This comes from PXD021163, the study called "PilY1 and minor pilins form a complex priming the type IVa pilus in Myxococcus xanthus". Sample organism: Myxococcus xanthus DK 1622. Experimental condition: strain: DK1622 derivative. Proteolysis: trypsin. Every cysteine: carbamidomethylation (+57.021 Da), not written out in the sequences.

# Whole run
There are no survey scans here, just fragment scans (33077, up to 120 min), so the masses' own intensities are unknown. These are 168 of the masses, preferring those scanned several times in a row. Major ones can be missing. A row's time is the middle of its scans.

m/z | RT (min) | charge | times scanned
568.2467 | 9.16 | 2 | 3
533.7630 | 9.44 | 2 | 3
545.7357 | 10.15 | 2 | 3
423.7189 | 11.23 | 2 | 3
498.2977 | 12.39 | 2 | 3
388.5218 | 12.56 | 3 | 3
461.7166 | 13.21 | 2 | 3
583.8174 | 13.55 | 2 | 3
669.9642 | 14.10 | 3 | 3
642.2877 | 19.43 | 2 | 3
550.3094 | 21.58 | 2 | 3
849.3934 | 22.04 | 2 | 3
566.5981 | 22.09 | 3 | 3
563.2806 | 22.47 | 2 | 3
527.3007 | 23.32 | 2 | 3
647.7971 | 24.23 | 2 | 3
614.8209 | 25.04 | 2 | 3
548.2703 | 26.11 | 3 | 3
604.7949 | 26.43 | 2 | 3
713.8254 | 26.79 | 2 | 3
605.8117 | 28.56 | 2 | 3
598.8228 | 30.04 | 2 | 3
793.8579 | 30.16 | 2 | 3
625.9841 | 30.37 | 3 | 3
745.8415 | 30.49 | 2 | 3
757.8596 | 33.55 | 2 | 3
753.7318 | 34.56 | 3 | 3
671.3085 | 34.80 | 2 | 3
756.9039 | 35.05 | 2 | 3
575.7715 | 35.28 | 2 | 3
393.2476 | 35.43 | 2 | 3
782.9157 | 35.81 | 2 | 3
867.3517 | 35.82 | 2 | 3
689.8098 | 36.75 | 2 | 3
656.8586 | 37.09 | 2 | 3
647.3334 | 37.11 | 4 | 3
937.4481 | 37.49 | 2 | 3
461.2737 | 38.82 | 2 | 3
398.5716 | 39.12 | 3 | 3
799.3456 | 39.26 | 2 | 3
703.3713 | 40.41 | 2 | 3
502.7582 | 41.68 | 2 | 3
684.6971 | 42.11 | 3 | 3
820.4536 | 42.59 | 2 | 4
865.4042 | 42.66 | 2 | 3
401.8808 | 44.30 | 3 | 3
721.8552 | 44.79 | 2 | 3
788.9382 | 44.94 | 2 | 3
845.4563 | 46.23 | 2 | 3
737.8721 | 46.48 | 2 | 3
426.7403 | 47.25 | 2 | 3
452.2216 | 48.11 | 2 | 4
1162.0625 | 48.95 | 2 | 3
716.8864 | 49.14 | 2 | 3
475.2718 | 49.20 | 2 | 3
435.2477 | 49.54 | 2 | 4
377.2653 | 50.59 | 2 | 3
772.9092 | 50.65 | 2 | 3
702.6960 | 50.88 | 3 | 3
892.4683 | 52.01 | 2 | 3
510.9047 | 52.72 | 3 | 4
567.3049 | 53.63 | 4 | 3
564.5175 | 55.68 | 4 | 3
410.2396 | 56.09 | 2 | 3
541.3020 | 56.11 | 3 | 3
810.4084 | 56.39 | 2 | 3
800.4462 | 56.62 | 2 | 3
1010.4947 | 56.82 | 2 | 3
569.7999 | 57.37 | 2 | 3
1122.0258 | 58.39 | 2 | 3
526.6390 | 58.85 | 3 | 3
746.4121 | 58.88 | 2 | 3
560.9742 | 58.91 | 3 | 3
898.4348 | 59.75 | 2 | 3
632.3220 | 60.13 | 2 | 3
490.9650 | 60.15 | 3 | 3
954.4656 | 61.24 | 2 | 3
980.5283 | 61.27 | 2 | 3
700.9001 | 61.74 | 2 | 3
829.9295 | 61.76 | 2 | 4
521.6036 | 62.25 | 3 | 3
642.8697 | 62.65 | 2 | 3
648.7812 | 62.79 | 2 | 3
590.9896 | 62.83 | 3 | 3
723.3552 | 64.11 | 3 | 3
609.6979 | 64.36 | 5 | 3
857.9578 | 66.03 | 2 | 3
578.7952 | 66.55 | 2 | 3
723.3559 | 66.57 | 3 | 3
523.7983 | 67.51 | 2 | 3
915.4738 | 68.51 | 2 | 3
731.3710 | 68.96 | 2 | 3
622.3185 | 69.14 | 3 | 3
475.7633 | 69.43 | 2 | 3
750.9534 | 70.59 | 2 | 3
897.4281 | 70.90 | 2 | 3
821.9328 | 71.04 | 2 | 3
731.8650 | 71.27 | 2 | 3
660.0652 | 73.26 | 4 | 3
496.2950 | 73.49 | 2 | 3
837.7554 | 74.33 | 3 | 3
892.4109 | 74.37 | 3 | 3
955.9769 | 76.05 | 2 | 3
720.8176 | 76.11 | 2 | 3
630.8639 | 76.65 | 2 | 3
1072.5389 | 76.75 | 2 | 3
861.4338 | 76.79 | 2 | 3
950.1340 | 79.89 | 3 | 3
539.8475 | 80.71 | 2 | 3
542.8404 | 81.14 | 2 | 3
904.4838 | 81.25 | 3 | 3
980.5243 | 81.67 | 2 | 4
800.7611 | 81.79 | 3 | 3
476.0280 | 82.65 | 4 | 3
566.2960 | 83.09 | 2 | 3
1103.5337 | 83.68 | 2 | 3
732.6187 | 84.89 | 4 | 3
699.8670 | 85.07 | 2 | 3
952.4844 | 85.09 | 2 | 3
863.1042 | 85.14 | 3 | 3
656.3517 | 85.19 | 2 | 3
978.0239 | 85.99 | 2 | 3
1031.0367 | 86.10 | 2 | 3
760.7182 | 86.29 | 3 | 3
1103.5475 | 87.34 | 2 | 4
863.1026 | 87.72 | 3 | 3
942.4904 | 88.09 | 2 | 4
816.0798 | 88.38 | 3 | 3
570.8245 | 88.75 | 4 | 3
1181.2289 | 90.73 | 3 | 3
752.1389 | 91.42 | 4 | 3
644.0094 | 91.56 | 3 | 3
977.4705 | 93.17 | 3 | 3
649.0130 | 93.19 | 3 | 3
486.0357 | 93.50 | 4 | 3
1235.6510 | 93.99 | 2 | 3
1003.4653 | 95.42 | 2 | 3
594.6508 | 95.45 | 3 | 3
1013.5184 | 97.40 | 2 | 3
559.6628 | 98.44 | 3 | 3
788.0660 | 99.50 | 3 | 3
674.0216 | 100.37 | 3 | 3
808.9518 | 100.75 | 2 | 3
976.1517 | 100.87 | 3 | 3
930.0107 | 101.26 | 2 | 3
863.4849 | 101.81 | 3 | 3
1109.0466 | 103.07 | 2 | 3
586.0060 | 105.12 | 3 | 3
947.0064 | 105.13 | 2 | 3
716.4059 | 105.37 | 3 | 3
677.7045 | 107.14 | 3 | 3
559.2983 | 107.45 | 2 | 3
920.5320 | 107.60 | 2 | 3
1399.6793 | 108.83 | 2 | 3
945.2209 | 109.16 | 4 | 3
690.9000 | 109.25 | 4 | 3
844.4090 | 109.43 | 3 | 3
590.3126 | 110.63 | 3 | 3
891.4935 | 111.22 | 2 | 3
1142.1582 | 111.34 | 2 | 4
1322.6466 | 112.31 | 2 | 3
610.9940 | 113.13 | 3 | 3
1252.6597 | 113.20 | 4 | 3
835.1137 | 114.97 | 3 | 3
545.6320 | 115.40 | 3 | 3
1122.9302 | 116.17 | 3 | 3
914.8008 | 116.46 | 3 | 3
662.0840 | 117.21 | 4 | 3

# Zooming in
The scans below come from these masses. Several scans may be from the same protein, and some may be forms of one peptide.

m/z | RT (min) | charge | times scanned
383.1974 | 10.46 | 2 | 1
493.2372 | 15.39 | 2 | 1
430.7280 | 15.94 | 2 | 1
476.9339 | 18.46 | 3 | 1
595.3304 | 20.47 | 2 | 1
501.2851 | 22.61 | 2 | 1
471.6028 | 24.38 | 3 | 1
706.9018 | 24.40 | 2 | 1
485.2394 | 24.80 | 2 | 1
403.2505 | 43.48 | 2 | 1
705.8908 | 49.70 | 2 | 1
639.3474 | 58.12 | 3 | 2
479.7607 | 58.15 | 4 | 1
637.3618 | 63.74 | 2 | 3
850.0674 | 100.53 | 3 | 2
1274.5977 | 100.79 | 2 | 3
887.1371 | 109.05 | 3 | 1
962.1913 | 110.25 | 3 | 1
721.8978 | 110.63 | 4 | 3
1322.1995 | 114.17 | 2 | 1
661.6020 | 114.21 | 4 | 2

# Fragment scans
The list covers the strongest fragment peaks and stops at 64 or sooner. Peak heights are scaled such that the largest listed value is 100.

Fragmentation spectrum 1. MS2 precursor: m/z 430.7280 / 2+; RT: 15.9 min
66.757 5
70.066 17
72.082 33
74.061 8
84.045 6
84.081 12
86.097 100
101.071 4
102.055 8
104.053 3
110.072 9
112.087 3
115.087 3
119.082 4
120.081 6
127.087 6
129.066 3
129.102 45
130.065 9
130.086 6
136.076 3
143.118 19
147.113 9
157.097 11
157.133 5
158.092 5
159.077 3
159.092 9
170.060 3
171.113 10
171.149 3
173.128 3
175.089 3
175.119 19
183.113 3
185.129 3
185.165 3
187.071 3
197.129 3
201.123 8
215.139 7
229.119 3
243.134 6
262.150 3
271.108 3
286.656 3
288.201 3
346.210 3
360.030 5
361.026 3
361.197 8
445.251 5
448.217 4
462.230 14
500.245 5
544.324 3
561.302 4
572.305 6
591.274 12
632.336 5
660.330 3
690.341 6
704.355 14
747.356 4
First choice: AVELGESR, probability 75%; GVLETGER, probability 10%; something else, probability 15%
Source protein: Conserved domain protein (MXAN_4156, Q1D4U2), if the peptide is right
Peak labels, taking the likeliest candidate:
* 175.119 = y1
* 262.150 = y2
* 448.217 = y4
* 561.302 = y5
* 690.341 = y6
* 171.113 = b2
* 158.092 = y1-NH3
* 143.118 = a2
* 72.082 = immonium V
* 84.045 = immonium E-H2O
* 86.097 = immonium L/I
* 102.055 = immonium E
* 112.087 = immonium R-NH3

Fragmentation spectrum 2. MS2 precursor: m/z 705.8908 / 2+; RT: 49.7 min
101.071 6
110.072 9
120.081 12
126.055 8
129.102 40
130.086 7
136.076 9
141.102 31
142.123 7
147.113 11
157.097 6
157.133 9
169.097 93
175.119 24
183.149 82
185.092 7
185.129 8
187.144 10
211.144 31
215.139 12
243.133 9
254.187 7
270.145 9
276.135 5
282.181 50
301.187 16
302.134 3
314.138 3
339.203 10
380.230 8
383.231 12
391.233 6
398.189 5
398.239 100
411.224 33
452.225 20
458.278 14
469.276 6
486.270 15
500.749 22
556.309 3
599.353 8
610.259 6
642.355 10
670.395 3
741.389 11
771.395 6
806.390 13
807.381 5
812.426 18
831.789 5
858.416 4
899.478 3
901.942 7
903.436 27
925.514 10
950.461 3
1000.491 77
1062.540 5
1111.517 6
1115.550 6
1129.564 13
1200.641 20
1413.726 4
First choice: PIAGFIAGQSAPPGK, probability 99%
Source protein: Succinate--CoA ligase [ADP-forming] subunit alpha (sucD, Q1D6I8)
Peak labels:
* 147.113 = y1
* 301.187 = y3
* 398.239 = y4
* 469.276 = y5
* 556.309 = y6
* 741.389 = y8
* 812.426 = y9
* 925.514 = y10
* 1200.641 = y13
* 211.144 = b2
* 282.181 = b3
* 339.203 = b4
* 486.270 = b5
* 599.353 = b6
* 670.395 = b7
* 129.102 = y1-H2O
* 130.086 = y1-NH3
* 380.230 = y4-H2O
* 183.149 = a2
* 254.187 = a3
* 458.278 = a5
* 141.102 = int AP-CO
* 157.133 = int IA-CO
* 169.097 = int AP
* 185.129 = int IA
* 276.135 = int AGF
* 101.071 = immonium Q
* 120.081 = immonium F

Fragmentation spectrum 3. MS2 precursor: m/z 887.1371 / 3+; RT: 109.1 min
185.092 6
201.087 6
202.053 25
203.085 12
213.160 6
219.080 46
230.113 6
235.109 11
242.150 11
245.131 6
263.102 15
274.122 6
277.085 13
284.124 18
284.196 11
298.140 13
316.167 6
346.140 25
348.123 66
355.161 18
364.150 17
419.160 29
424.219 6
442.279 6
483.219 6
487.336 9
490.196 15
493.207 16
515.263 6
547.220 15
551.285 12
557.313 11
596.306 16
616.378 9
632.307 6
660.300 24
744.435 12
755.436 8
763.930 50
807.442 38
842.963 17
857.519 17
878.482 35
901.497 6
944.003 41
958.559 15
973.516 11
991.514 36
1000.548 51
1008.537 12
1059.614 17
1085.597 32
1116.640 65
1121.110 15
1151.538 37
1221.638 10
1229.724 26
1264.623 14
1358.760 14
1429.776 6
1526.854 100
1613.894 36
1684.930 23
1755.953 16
First choice: AM[Oxidation]EAAGILMAASPAELGTTLQEALKR, probability 90%
Source protein: Succinate--CoA ligase [ADP-forming] subunit alpha (sucD, Q1D6I8)
Peak labels:
* 487.336 = y4
* 616.378 = y5
* 744.435 = y6
* 857.519 = y7
* 958.559 = y8
* 1059.614 = y9
* 1116.640 = y10
* 1229.724 = y11
* 1358.760 = y12
* 1429.776 = y13
* 1526.854 = y14
* 763.930 = y14++
* 1613.894 = y15
* 807.442 = y15++
* 1684.930 = y16
* 842.963 = y16++
* 1755.953 = y17
* 878.482 = y17++
* 944.003 = y18++
* 1000.548 = y19++
* 1085.597 = y21++
* 1121.110 = y22++
* 219.080 = b2
* 348.123 = b3
* 419.160 = b4
* 490.196 = b5
* 547.220 = b6
* 660.300 = b7
* 284.124 = b3-CH4SO
* 355.161 = b4-CH4SO
* 483.219 = b6-CH4SO
* 596.306 = b7-CH4SO
* 632.307 = a7
* 185.092 = int SP
* 201.087 = int EA
* 203.085 = int MA
* 230.113 = int AAS
* 242.150 = int LQ
* 245.131 = int LM
* 274.122 = int MAA
* 277.085 = int M[Oxidation]E
* 284.196 = int GIL
* 298.140 = int PAE
* 316.167 = int LMA

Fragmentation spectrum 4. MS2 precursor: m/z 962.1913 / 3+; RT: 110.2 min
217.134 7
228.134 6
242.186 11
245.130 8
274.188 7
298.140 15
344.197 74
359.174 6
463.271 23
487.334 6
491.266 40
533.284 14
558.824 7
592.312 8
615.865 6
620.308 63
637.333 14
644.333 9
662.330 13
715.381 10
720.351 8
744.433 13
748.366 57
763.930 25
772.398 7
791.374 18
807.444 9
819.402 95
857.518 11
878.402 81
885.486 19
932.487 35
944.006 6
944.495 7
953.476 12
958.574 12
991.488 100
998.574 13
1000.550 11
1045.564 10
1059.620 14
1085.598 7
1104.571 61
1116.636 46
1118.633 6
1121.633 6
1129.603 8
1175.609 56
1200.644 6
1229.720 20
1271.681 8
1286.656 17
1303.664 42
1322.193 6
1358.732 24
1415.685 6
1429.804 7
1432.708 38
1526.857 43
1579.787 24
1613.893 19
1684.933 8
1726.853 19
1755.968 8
Against scan 3, the neutral mass is about 225.16 Da heavier. The peaks in common include scan 3's y14++, y15, y15++, y16, y17, y18++, y19++ and y21++. Moved by the same mass: scan 3's b4 to 644.333 (b6 here), b6 to 772.398 (b8 here).
First choice: IKAMEAAGILMAASPAELGTTLQEALKR, probability 99%
Source protein: Succinate--CoA ligase [ADP-forming] subunit alpha (sucD, Q1D6I8)
Peak labels:
* 487.334 = y4
* 744.433 = y6
* 857.518 = y7
* 958.574 = y8
* 1059.620 = y9
* 1116.636 = y10
* 558.824 = y10++
* 1229.720 = y11
* 1429.804 = y13
* 1526.857 = y14
* 763.930 = y14++
* 1613.893 = y15
* 807.444 = y15++
* 1684.933 = y16
* 1755.968 = y17
* 944.006 = y18++
* 1000.550 = y19++
* 1085.598 = y21++
* 1286.656 = y25++
* 1322.193 = y26++
* 242.186 = b2
* 644.333 = b6
* 715.381 = b7
* 772.398 = b8
* 885.486 = b9
* 998.574 = b10
* 1129.603 = b11
* 1200.644 = b12
* 1271.681 = b13
* 1358.732 = b14
* 592.312 = b12-NH3++
* 298.140 = int PAE

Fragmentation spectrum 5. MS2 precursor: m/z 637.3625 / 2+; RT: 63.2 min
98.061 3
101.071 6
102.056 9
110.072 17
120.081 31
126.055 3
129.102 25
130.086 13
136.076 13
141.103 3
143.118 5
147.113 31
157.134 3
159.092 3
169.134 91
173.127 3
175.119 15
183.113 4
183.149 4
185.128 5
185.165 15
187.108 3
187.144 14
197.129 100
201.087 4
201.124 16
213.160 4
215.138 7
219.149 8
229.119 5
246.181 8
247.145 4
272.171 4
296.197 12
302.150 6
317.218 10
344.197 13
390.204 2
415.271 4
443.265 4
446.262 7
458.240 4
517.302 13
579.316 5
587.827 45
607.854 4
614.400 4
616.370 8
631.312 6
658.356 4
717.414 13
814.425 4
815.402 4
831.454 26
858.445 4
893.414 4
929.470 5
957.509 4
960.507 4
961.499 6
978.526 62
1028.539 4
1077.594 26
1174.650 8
First choice: VPVFNTVAEAVK, probability 99%
Source protein: Succinate--CoA ligase [ADP-forming] subunit alpha (sucD, Q1D6I8)
Peak labels:
* 147.113 = y1
* 246.181 = y2
* 317.218 = y3
* 446.262 = y4
* 517.302 = y5
* 616.370 = y6
* 717.414 = y7
* 831.454 = y8
* 978.526 = y9
* 1077.594 = y10
* 1174.650 = y11
* 587.827 = y11++
* 197.129 = b2
* 296.197 = b3
* 443.265 = b4
* 658.356 = b6
* 957.509 = b9
* 1028.539 = b10
* 129.102 = y1-H2O
* 130.086 = y1-NH3
* 814.425 = y8-NH3
* 960.507 = y9-H2O
* 961.499 = y9-NH3
* 579.316 = y11-NH3++
* 169.134 = a2
* 415.271 = a4
* 173.127 = int TV-CO
* 183.113 = int TV-H2O
* 201.087 = int AE
* 201.124 = int TV
* 219.149 = int VF-CO
* 247.145 = int VF
* 344.197 = int PVF
* 458.240 = int PVFN
* 102.056 = immonium E
* 120.081 = immonium F

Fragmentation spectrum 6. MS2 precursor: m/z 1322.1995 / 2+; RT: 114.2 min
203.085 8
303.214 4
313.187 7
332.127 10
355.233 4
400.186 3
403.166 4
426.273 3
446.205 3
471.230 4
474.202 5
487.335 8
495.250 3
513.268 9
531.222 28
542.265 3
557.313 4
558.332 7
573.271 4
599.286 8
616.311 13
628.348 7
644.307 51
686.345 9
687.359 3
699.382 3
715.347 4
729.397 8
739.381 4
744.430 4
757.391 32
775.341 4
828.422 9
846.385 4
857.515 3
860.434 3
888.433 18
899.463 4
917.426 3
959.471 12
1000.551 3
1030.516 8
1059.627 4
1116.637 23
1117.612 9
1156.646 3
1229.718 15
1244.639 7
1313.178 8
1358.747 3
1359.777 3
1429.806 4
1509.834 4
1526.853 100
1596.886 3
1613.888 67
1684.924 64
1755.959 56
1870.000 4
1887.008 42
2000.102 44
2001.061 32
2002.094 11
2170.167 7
Against scan 3, the neutral mass is about 16.01 Da lighter. Recurring here: scan 3's y11, y12, y13, y14, y15, y16, y17 and y19++. Shifted by that mass: that scan's b4 to 403.166, b5 to 474.202, b6 to 531.222, b7 to 644.307.
First choice: AMEAAGILMAASPAELGTTLQEALKR, probability 99%
Source protein: Succinate--CoA ligase [ADP-forming] subunit alpha (sucD, Q1D6I8)
Peak labels:
* 303.214 = y2
* 487.335 = y4
* 744.430 = y6
* 857.515 = y7
* 1059.627 = y9
* 1116.637 = y10
* 1229.718 = y11
* 1358.747 = y12
* 1429.806 = y13
* 1526.853 = y14
* 1613.888 = y15
* 1684.924 = y16
* 1755.959 = y17
* 1887.008 = y18
* 2000.102 = y19
* 1000.551 = y19++
* 2170.167 = y21
* 1156.646 = y23++
* 203.085 = b2
* 332.127 = b3
* 403.166 = b4
* 474.202 = b5
* 531.222 = b6
* 644.307 = b7
* 757.391 = b8
* 888.433 = b9
* 959.471 = b10
* 1030.516 = b11
* 1509.834 = y14-NH3
* 739.381 = b8-H2O
* 446.205 = a5
* 616.311 = a7
* 729.397 = a8
* 860.434 = a9
* 1313.178 = precursor-H2O++
* 313.187 = int AAGI
* 355.233 = int AGIL

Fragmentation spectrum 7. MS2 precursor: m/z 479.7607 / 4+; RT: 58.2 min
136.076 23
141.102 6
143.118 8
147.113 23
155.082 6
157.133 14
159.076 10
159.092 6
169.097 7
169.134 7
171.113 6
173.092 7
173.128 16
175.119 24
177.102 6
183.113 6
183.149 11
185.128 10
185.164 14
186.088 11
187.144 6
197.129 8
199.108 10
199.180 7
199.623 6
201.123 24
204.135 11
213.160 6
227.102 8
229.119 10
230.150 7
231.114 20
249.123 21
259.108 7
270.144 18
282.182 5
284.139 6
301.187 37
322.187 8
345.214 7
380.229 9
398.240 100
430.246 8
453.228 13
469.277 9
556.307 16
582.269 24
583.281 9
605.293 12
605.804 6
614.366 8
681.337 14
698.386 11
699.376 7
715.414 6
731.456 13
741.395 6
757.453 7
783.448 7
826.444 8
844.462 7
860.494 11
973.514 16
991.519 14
Against scan 2, this peptide measures about 505.25 Da heavier. Shared peaks include scan 2's y1, y3, y4, y5, y6 and y8. Shifted by that mass: scan 2's b4 to 844.462 (b8 here), b5 to 991.519 (b9 here).
First choice: EFTKPIAGFIAGQSAPPGK, probability 99%
Source protein: Succinate--CoA ligase [ADP-forming] subunit alpha (sucD, Q1D6I8)
Peak labels:
* 147.113 = y1
* 204.135 = y2
* 301.187 = y3
* 398.240 = y4
* 199.623 = y4++
* 469.277 = y5
* 556.307 = y6
* 741.395 = y8
* 844.462 = b8
* 991.519 = b9
* 380.229 = y4-H2O
* 270.144 = y6-NH3++
* 259.108 = b2-H2O
* 698.386 = b6-H2O
* 699.376 = b6-NH3
* 826.444 = b8-H2O
* 973.514 = b9-H2O
* 249.123 = a2
* 282.182 = int PIA

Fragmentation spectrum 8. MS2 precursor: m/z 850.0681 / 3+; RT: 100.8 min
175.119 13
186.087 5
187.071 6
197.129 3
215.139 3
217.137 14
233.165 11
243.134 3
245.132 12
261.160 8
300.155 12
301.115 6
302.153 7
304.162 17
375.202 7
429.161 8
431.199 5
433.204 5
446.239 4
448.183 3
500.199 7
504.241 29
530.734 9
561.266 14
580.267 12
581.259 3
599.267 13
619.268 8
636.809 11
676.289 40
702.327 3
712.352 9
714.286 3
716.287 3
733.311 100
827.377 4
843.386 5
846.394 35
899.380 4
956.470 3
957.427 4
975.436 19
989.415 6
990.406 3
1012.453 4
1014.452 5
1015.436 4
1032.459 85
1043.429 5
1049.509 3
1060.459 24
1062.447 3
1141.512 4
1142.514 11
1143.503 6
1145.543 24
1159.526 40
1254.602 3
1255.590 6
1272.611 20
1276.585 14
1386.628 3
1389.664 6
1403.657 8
First choice: LFNADPDTDAVIMIGEIGGDAEER, probability 99%
Source protein: Succinate--CoA ligase [ADP-forming] subunit alpha (sucD, Q1D6I8)
Peak labels:
* 175.119 = y1
* 304.162 = y2
* 433.204 = y3
* 504.241 = y4
* 619.268 = y5
* 676.289 = y6
* 733.311 = y7
* 846.394 = y8
* 975.436 = y9
* 1032.459 = y10
* 1145.543 = y11
* 1276.585 = y12
* 1389.664 = y13
* 261.160 = b2
* 375.202 = b3
* 446.239 = b4
* 561.266 = b5
* 989.415 = b9
* 1060.459 = b10
* 1159.526 = b11
* 1272.611 = b12
* 1403.657 = b13
* 716.287 = y7-NH3
* 957.427 = y9-H2O
* 1014.452 = y10-H2O
* 1015.436 = y10-NH3
* 1043.429 = b10-NH3
* 1141.512 = b11-H2O
* 1254.602 = b12-H2O
* 1255.590 = b12-NH3
* 1386.628 = b13-NH3
* 233.165 = a2
* 186.087 = int NA
* 187.071 = int AD
* 215.139 = int EI-CO
* 217.137 = int IM-CO
* 243.134 = int EI
* 245.132 = int IM
* 300.155 = int IGE
* 301.115 = int NAD
* 302.153 = int MIG
* 429.161 = int DPDT
* 431.199 = int MIGE
* 448.183 = int FNAD
* 500.199 = int PDTDA
* 599.267 = int PDTDAV

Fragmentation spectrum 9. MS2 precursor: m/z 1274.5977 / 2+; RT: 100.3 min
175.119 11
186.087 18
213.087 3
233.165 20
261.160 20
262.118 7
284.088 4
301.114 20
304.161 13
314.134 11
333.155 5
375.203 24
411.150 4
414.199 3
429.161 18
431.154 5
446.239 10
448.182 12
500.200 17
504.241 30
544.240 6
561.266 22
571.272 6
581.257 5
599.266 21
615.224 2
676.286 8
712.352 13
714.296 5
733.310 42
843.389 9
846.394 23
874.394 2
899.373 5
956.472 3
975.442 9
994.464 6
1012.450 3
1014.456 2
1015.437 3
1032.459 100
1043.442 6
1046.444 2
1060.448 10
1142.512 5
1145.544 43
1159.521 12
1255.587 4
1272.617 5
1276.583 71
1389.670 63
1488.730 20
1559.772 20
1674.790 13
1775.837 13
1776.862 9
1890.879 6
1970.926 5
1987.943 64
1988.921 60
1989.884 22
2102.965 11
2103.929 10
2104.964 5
Same neutral mass as scan 8, at another charge. Shared peaks include scan 8's y6, y7, y8, y9, y10, y11, y12 and y13.
First choice: LFNADPDTDAVIMIGEIGGDAEER, probability 99%
Source protein: Succinate--CoA ligase [ADP-forming] subunit alpha (sucD, Q1D6I8)
Peak labels:
* 175.119 = y1
* 304.161 = y2
* 504.241 = y4
* 676.286 = y6
* 733.310 = y7
* 846.394 = y8
* 975.442 = y9
* 1032.459 = y10
* 1145.544 = y11
* 1276.583 = y12
* 1389.670 = y13
* 1488.730 = y14
* 1559.772 = y15
* 1674.790 = y16
* 1775.837 = y17
* 1890.879 = y18
* 1987.943 = y19
* 994.464 = y19++
* 2102.965 = y20
* 261.160 = b2
* 375.203 = b3
* 446.239 = b4
* 561.266 = b5
* 874.394 = b8
* 1060.448 = b10
* 1159.521 = b11
* 1272.617 = b12
* 1014.456 = y10-H2O
* 1015.437 = y10-NH3
* 1970.926 = y19-NH3
* 544.240 = b5-NH3
* 1043.442 = b10-NH3
* 1142.512 = b11-NH3
* 1255.587 = b12-NH3
* 233.165 = a2
* 186.087 = int NA
* 213.087 = int DP
* 262.118 = int FN
* 301.114 = int NAD
* 314.134 = int PDT
* 333.155 = int FNA
* 429.161 = int DPDT
* 448.182 = int FNAD
* 500.200 = int PDTDA
* 599.266 = int PDTDAV

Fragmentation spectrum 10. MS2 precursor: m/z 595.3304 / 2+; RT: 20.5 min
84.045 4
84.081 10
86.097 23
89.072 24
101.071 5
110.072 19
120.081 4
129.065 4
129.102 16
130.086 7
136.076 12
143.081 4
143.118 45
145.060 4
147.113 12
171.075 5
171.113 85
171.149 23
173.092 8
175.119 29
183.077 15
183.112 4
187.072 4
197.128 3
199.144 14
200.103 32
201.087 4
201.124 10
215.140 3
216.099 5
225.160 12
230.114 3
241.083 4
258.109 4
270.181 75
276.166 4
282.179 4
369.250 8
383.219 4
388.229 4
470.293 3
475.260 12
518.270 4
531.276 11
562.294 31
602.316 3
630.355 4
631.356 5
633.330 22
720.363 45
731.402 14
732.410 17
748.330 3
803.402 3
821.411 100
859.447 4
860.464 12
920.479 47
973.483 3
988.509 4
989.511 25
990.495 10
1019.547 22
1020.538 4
First choice: AVVVTSASGAATR, probability 99%
Source protein: Conserved domain protein (MXAN_4156, Q1D4U2)
Peak labels:
* 175.119 = y1
* 276.166 = y2
* 475.260 = y5
* 562.294 = y6
* 633.330 = y7
* 720.363 = y8
* 821.411 = y9
* 920.479 = y10
* 1019.547 = y11
* 171.113 = b2
* 270.181 = b3
* 369.250 = b4
* 470.293 = b5
* 803.402 = y9-H2O
* 143.118 = a2
* 101.071 = int GA-CO
* 129.065 = int GA
* 143.081 = int AA
* 145.060 = int SG
* 171.149 = int VV-CO
* 173.092 = int AT
* 183.112 = int VT-H2O
* 199.144 = int VV
* 201.124 = int VT
* 216.099 = int ASG
Further peaks fit a co-eluting peptide: AQEQTLENVR [z=2] - b2 200.103, y3 388.229, y5 630.355, y6 731.402, y8 988.509

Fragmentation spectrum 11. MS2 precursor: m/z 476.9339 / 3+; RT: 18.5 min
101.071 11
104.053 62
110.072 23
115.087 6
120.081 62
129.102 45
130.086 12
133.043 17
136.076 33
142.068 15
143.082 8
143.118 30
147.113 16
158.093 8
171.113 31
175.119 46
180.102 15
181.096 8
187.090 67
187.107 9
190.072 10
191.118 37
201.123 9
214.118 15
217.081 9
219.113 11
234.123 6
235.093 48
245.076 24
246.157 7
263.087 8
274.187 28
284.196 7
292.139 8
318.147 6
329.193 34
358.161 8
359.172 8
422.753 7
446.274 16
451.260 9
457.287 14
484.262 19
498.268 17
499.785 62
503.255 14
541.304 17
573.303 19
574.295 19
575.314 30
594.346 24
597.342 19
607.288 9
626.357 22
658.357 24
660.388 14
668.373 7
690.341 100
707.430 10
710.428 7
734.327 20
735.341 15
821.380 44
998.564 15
First choice: IGIM[Oxidation]PGHIHKPGR, probability 99%
Source protein: Succinate--CoA ligase [ADP-forming] subunit alpha (sucD, Q1D6I8)
Peak labels:
* 175.119 = y1
* 329.193 = y3
* 457.287 = y4
* 594.346 = y5
* 707.430 = y6
* 422.753 = y7++
* 451.260 = y8++
* 998.564 = y9
* 499.785 = y9++
* 573.303 = y10++
* 658.357 = y12++
* 171.113 = b2
* 284.196 = b3
* 158.093 = y1-NH3
* 541.304 = y10-CH4SO++
* 626.357 = y12-CH4SO++
* 143.118 = a2
* 292.139 = int PGH
* 318.147 = int GIM[Oxidation]
* 104.053 = immonium M
* 110.072 = immonium H
Further peaks fit a co-eluting peptide: DELLATHR [z=2] - b2 245.076, b3 358.161, y4 484.262, y5 597.342, y6 710.428

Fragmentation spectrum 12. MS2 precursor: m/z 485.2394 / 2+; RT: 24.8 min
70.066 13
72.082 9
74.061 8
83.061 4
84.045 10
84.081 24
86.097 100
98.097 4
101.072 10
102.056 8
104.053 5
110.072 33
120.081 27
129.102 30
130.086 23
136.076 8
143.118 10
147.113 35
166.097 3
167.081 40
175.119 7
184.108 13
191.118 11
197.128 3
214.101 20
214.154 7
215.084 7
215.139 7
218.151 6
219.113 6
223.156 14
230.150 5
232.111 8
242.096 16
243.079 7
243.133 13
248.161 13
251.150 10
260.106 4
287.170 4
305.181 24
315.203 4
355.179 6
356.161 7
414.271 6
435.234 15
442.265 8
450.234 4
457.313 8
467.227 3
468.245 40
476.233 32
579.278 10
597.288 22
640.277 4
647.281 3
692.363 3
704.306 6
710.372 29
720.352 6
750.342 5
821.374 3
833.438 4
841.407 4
First choice: QMLEYGTK, probability 99%
Source protein: Succinate--CoA ligase [ADP-forming] subunit alpha (sucD, Q1D6I8)
Peak labels:
* 147.113 = y1
* 248.161 = y2
* 305.181 = y3
* 468.245 = y4
* 597.288 = y5
* 710.372 = y6
* 841.407 = y7
* 260.106 = b2
* 129.102 = y1-H2O
* 130.086 = y1-NH3
* 230.150 = y2-H2O
* 287.170 = y3-H2O
* 450.234 = y4-H2O
* 579.278 = y5-H2O
* 692.363 = y6-H2O
* 242.096 = b2-H2O
* 243.079 = b2-NH3
* 355.179 = b3-H2O
* 356.161 = b3-NH3
* 647.281 = b5-H2O
* 704.306 = b6-H2O
* 101.072 = a1
* 232.111 = a2
* 476.233 = precursor-H2O++
* 215.139 = int LE-CO
* 243.133 = int LE
* 74.061 = immonium T
* 84.045 = immonium E-H2O
* 84.081 = immonium K-NH3
* 86.097 = immonium L/I
* 102.056 = immonium E
* 104.053 = immonium M
* 136.076 = immonium Y

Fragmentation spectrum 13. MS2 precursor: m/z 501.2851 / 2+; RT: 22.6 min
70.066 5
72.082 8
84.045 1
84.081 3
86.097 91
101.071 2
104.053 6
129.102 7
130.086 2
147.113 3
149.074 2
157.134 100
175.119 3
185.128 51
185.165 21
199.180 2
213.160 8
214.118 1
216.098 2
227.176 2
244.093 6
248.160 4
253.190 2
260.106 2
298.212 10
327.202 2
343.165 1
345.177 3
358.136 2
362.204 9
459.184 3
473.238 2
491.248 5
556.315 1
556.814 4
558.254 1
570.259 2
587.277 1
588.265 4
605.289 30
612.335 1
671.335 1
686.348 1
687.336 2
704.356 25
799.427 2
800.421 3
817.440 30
First choice: AILVNENTK, probability 99%
Source protein: Succinate--CoA ligase [ADP-forming] subunit alpha (sucD, Q1D6I8)
Peak labels:
* 147.113 = y1
* 248.160 = y2
* 362.204 = y3
* 491.248 = y4
* 605.289 = y5
* 704.356 = y6
* 817.440 = y7
* 185.128 = b2
* 298.212 = b3
* 129.102 = y1-H2O
* 130.086 = y1-NH3
* 345.177 = y3-NH3
* 473.238 = y4-H2O
* 587.277 = y5-H2O
* 588.265 = y5-NH3
* 686.348 = y6-H2O
* 687.336 = y6-NH3
* 799.427 = y7-H2O
* 800.421 = y7-NH3
* 157.134 = a2
* 185.165 = int LV-CO
* 199.180 = int IL-CO
* 213.160 = int LV
* 214.118 = int VN
* 216.098 = int NT
* 227.176 = int IL
* 244.093 = int NE
* 327.202 = int LVN
* 358.136 = int NEN
* 459.184 = int NENT
* 72.082 = immonium V
* 84.045 = immonium E-H2O
* 84.081 = immonium K-NH3
* 86.097 = immonium L/I

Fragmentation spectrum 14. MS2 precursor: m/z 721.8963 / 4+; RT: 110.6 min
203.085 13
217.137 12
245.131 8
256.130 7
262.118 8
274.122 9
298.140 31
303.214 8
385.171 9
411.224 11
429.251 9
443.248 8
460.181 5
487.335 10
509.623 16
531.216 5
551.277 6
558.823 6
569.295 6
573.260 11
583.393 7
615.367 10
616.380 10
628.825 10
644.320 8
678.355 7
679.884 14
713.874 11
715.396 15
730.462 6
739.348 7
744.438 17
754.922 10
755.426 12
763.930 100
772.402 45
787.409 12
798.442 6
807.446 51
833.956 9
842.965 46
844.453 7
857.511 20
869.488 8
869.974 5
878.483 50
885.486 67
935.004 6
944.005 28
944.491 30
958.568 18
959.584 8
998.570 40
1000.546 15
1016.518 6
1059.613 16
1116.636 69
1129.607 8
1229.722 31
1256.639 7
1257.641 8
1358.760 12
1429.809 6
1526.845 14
Same neutral mass as scan 4, in a different charge state and at about the same time. Recurring here: scan 4's y10++, y11, y13, y14, y14++, y15++, y18++ and y19++.
First choice: IKAMEAAGILMAASPAELGTTLQEALKR, probability 99%
Source protein: Succinate--CoA ligase [ADP-forming] subunit alpha (sucD, Q1D6I8)
Peak labels:
* 303.214 = y2
* 487.335 = y4
* 616.380 = y5
* 744.438 = y6
* 857.511 = y7
* 958.568 = y8
* 1059.613 = y9
* 1116.636 = y10
* 558.823 = y10++
* 1229.722 = y11
* 615.367 = y11++
* 1358.760 = y12
* 679.884 = y12++
* 1429.809 = y13
* 715.396 = y13++
* 1526.845 = y14
* 763.930 = y14++
* 509.623 = y14+++
* 807.446 = y15++
* 842.965 = y16++
* 878.483 = y17++
* 944.005 = y18++
* 1000.546 = y19++
* 772.402 = b8
* 885.486 = b9
* 443.248 = b9++
* 998.570 = b10
* 1129.607 = b11
* 754.922 = y14-H2O++
* 798.442 = y15-H2O++
* 833.956 = y16-H2O++
* 869.974 = y17-NH3++
* 935.004 = y18-H2O++
* 203.085 = int AM
* 217.137 = int LM-CO
* 245.131 = int LM
* 256.130 = int ASP
* 274.122 = int MAA
* 298.140 = int PAE
* 385.171 = int SPAE
* 411.224 = int PAEL
* 429.251 = int ILMA
* 569.295 = int PAELGT
* 755.426 = y14-H2O++ isotope

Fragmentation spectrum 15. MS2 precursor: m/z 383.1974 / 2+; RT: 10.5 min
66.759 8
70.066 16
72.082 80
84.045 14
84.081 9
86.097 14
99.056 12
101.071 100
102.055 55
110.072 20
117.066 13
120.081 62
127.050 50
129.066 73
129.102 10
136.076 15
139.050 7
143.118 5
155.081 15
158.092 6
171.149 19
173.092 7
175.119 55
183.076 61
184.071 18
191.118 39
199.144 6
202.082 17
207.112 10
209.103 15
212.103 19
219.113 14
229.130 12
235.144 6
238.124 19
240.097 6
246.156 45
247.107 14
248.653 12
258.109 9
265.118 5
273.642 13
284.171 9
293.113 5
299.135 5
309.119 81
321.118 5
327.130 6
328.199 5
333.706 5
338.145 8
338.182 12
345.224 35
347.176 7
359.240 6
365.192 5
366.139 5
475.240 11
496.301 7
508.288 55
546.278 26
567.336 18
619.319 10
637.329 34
First choice: GAEYVAR, probability 99%
Source protein: Succinate--CoA ligase [ADP-forming] subunit alpha (sucD, Q1D6I8)
Peak labels:
* 175.119 = y1
* 246.156 = y2
* 345.224 = y3
* 508.288 = y4
* 637.329 = y5
* 129.066 = b2
* 258.109 = b3
* 158.092 = y1-NH3
* 229.130 = y2-NH3
* 328.199 = y3-NH3
* 619.319 = y5-H2O
* 240.097 = b3-H2O
* 101.071 = a2
* 72.082 = immonium V
* 84.045 = immonium E-H2O
* 102.055 = immonium E
* 136.076 = immonium Y

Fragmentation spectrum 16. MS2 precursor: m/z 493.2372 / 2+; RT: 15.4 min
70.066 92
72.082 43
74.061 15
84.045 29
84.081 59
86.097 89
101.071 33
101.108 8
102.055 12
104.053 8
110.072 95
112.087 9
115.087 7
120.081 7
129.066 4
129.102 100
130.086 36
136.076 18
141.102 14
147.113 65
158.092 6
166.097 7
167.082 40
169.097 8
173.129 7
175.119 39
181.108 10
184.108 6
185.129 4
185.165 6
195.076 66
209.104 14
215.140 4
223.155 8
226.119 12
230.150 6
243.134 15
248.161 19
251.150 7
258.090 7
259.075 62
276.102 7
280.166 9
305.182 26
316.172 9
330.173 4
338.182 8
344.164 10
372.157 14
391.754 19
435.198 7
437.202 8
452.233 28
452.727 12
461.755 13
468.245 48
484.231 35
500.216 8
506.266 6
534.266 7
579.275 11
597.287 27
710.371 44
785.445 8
Against scan 12, this peptide measures about 16.00 Da heavier. The peaks in common include scan 12's y1, y2, y3, y4, y5 and y6. Moved by the same mass: that scan's b2 to 276.102.
First choice: QM[Oxidation]LEYGTK, probability 99%
Source protein: Succinate--CoA ligase [ADP-forming] subunit alpha (sucD, Q1D6I8)
Peak labels:
* 147.113 = y1
* 248.161 = y2
* 305.182 = y3
* 468.245 = y4
* 597.287 = y5
* 710.371 = y6
* 276.102 = b2
* 129.102 = y1-H2O
* 130.086 = y1-NH3
* 230.150 = y2-H2O
* 579.275 = y5-H2O
* 258.090 = b2-H2O
* 259.075 = b2-NH3
* 372.157 = b3-NH3
* 500.216 = b4-H2O
* 101.071 = a1
* 484.231 = precursor-H2O++
* 74.061 = immonium T
* 84.045 = immonium E-H2O
* 84.081 = immonium K-NH3
* 86.097 = immonium L/I
* 101.108 = immonium K
* 102.055 = immonium E
* 104.053 = immonium M
* 136.076 = immonium Y

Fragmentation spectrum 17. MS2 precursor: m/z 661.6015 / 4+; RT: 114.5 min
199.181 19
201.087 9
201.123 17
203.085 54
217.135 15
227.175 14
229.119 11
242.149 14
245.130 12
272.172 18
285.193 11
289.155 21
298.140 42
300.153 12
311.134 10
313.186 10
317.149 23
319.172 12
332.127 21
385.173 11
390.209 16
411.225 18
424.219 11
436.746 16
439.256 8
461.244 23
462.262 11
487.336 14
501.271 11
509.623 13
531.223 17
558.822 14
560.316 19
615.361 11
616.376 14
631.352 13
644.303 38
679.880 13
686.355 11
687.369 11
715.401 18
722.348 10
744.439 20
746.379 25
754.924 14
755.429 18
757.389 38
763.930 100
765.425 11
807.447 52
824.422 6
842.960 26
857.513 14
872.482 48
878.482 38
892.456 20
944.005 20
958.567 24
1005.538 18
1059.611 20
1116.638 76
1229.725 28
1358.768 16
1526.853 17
The same neutral mass as scan 6, at another charge and at about the same time. The peaks in common include scan 6's y4, y6, y7, y9, y10, y11, y12 and y14.
First choice: AMEAAGILMAASPAELGTTLQEALKR, probability 99%
Source protein: Succinate--CoA ligase [ADP-forming] subunit alpha (sucD, Q1D6I8)
Peak labels:
* 487.336 = y4
* 616.376 = y5
* 744.439 = y6
* 857.513 = y7
* 958.567 = y8
* 1059.611 = y9
* 1116.638 = y10
* 558.822 = y10++
* 1229.725 = y11
* 615.361 = y11++
* 1358.768 = y12
* 679.880 = y12++
* 715.401 = y13++
* 1526.853 = y14
* 763.930 = y14++
* 509.623 = y14+++
* 807.447 = y15++
* 842.960 = y16++
* 878.482 = y17++
* 944.005 = y18++
* 203.085 = b2
* 332.127 = b3
* 531.223 = b6
* 644.303 = b7
* 757.389 = b8
* 754.924 = y14-H2O++
* 199.181 = int IL-CO
* 201.087 = int EA
* 217.135 = int LM-CO
* 227.175 = int IL
* 242.149 = int LQ
* 245.130 = int LM
* 298.140 = int PAE
* 300.153 = int ELG
* 313.186 = int AAGI
* 385.173 = int SPAE
* 411.225 = int PAEL
* 755.429 = y14-H2O++ isotope

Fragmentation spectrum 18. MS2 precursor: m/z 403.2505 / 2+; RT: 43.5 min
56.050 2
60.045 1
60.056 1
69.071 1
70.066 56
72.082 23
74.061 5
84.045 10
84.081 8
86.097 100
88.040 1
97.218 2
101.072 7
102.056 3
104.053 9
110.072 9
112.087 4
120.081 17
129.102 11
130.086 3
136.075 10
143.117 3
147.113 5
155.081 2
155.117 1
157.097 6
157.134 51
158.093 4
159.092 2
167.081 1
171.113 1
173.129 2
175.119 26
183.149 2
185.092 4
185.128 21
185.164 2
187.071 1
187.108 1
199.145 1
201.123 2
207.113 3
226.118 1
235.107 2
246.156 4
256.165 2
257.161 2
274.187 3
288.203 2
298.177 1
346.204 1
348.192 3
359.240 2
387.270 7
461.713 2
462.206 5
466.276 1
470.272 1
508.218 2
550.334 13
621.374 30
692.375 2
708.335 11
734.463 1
First choice: ALAYLVR, probability 99%
Source protein: O-methyltransferase (MXAN_1602, Q1DBW9)
Peak labels:
* 175.119 = y1
* 274.187 = y2
* 387.270 = y3
* 550.334 = y4
* 621.374 = y5
* 734.463 = y6
* 185.128 = b2
* 256.165 = b3
* 158.093 = y1-NH3
* 257.161 = y2-NH3
* 157.134 = a2
* 207.113 = int AY-CO
* 235.107 = int AY
* 348.192 = int LAY
* 72.082 = immonium V
* 86.097 = immonium L/I
* 112.087 = immonium R-NH3
* 136.075 = immonium Y

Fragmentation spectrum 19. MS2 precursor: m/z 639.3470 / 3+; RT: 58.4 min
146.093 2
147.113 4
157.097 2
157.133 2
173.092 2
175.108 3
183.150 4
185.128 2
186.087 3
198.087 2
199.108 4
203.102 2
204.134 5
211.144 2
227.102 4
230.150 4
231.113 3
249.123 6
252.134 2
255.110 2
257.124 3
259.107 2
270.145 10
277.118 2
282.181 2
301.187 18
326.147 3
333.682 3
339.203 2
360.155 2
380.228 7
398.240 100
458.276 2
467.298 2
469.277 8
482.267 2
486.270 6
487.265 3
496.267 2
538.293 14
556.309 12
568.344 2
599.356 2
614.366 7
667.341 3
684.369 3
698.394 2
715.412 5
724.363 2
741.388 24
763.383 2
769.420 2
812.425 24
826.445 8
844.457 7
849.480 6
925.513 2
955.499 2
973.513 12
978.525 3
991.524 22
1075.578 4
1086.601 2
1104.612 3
Same neutral mass as scan 7, in a different charge state and at about the same time. Shared peaks include that scan's b9, y1, y2, y3, y4, y5, y6 and y8.
First choice: EFTKPIAGFIAGQSAPPGK, probability 99%
Source protein: Succinate--CoA ligase [ADP-forming] subunit alpha (sucD, Q1D6I8)
Peak labels:
* 147.113 = y1
* 204.134 = y2
* 301.187 = y3
* 398.240 = y4
* 469.277 = y5
* 556.309 = y6
* 684.369 = y7
* 741.388 = y8
* 812.425 = y9
* 925.513 = y10
* 277.118 = b2
* 844.457 = b8
* 991.524 = b9
* 496.267 = b9++
* 1104.612 = b10
* 380.228 = y4-H2O
* 538.293 = y6-H2O
* 270.145 = y6-NH3++
* 667.341 = y7-NH3
* 333.682 = y7-H2O++
* 724.363 = y8-NH3
* 259.107 = b2-H2O
* 360.155 = b3-H2O
* 698.394 = b6-H2O
* 769.420 = b7-H2O
* 826.445 = b8-H2O
* 973.513 = b9-H2O
* 487.265 = b9-H2O++
* 1086.601 = b10-H2O
* 249.123 = a2
* 157.133 = int IA-CO
* 183.150 = int PI-CO
* 185.128 = int IA
* 186.087 = int GQ
* 211.144 = int PI
* 230.150 = int TK
* 252.134 = int PPG
* 257.124 = int AGQ
* 282.181 = int PIA
* 339.203 = int PIAG
* 486.270 = int PIAGF
* 599.356 = int PIAGFI

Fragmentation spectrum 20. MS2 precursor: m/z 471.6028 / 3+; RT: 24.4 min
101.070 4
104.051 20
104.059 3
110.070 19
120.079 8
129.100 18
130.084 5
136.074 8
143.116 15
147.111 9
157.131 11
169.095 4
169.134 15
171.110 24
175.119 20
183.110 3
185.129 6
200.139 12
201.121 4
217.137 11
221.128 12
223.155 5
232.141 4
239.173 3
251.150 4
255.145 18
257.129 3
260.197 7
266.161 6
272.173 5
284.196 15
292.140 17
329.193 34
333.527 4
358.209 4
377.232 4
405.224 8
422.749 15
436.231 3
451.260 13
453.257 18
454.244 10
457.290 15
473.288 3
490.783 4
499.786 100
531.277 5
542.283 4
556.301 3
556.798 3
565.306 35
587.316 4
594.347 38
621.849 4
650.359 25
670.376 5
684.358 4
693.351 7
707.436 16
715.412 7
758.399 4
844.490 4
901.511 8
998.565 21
Relative to scan 11, the neutral mass is about 15.99 Da lighter. Recurring here: scan 11's y3, y4, y5, y6, y7++, y8++, y9 and y9++. Shifted by that mass, divided by the ion's charge: that scan's y10++ to 565.306, y12++ to 650.359.
First choice: IGIMPGHIHKPGR, probability 99%
Source protein: Succinate--CoA ligase [ADP-forming] subunit alpha (sucD, Q1D6I8)
Peak labels:
* 175.119 = y1
* 232.141 = y2
* 329.193 = y3
* 457.290 = y4
* 594.347 = y5
* 707.436 = y6
* 844.490 = y7
* 422.749 = y7++
* 901.511 = y8
* 451.260 = y8++
* 998.565 = y9
* 499.786 = y9++
* 565.306 = y10++
* 621.849 = y11++
* 650.359 = y12++
* 171.110 = b2
* 284.196 = b3
* 556.798 = y10-NH3++
* 143.116 = a2
* 223.155 = int HI-CO
* 251.150 = int HI
* 266.161 = int HK
* 292.140 = int PGH
* 405.224 = int PGHI
* 542.283 = int PGHIH
* 670.376 = int PGHIHK
* 104.051 = immonium M
* 110.070 = immonium H

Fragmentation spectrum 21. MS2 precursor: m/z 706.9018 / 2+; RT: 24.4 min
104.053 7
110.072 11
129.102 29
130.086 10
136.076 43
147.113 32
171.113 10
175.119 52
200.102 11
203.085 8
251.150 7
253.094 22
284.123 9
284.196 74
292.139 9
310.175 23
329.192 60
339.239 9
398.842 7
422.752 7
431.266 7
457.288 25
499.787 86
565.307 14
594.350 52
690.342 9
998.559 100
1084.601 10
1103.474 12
The same neutral mass as scan 20, at another charge and at about the same time. Shared peaks include scan 20's y1, y3, y4, y5, y7++, y9, y9++ and y10++.
First choice: IGIMPGHIHKPGR, probability 99%
Source protein: Succinate--CoA ligase [ADP-forming] subunit alpha (sucD, Q1D6I8)
Peak labels:
* 175.119 = y1
* 329.192 = y3
* 457.288 = y4
* 594.350 = y5
* 422.752 = y7++
* 998.559 = y9
* 499.787 = y9++
* 565.307 = y10++
* 171.113 = b2
* 284.196 = b3
* 1084.601 = b10
* 251.150 = int HI
* 292.139 = int PGH
* 104.053 = immonium M
* 110.072 = immonium H

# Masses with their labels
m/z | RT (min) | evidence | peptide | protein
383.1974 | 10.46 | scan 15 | GAEYVAR | sucD
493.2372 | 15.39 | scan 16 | QM[Oxidation]LEYGTK | sucD
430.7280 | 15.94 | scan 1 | AVELGESR (uncertain) | Conserved domain protein (Q1D4U2), if the peptide is right
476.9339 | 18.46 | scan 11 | IGIM[Oxidation]PGHIHKPGR | sucD
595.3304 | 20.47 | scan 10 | AVVVTSASGAATR | Conserved domain protein (Q1D4U2)
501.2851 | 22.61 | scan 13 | AILVNENTK | sucD
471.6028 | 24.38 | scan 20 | IGIMPGHIHKPGR | sucD
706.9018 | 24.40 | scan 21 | IGIMPGHIHKPGR | sucD
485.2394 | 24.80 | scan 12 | QMLEYGTK | sucD
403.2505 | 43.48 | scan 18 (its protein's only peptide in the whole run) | ALAYLVR | O-methyltransferase (Q1DBW9) (rests on one peptide)
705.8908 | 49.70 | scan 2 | PIAGFIAGQSAPPGK | sucD
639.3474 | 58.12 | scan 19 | EFTKPIAGFIAGQSAPPGK | sucD
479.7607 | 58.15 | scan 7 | EFTKPIAGFIAGQSAPPGK | sucD
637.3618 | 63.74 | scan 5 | VPVFNTVAEAVK | sucD
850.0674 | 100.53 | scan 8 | LFNADPDTDAVIMIGEIGGDAEER | sucD
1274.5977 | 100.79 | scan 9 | LFNADPDTDAVIMIGEIGGDAEER | sucD
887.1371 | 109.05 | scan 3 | AM[Oxidation]EAAGILMAASPAELGTTLQEALKR | sucD
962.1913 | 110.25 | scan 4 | IKAMEAAGILMAASPAELGTTLQEALKR | sucD
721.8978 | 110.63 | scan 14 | IKAMEAAGILMAASPAELGTTLQEALKR | sucD
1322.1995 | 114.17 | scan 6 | AMEAAGILMAASPAELGTTLQEALKR | sucD
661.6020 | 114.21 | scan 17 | AMEAAGILMAASPAELGTTLQEALKR | sucD

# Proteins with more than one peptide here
- Scans 2, 3, 4, 5, 6, 7, 8, 9, 11, 12, 13, 14, 15, 16, 17, 19, 20 and 21: 10 peptides of Succinate--CoA ligase [ADP-forming] subunit alpha (sucD, Q1D6I8). These scans cover residues 2-10, 27-34, 52-63, 138-150, 197-246 and 266-293 of its 299 residues.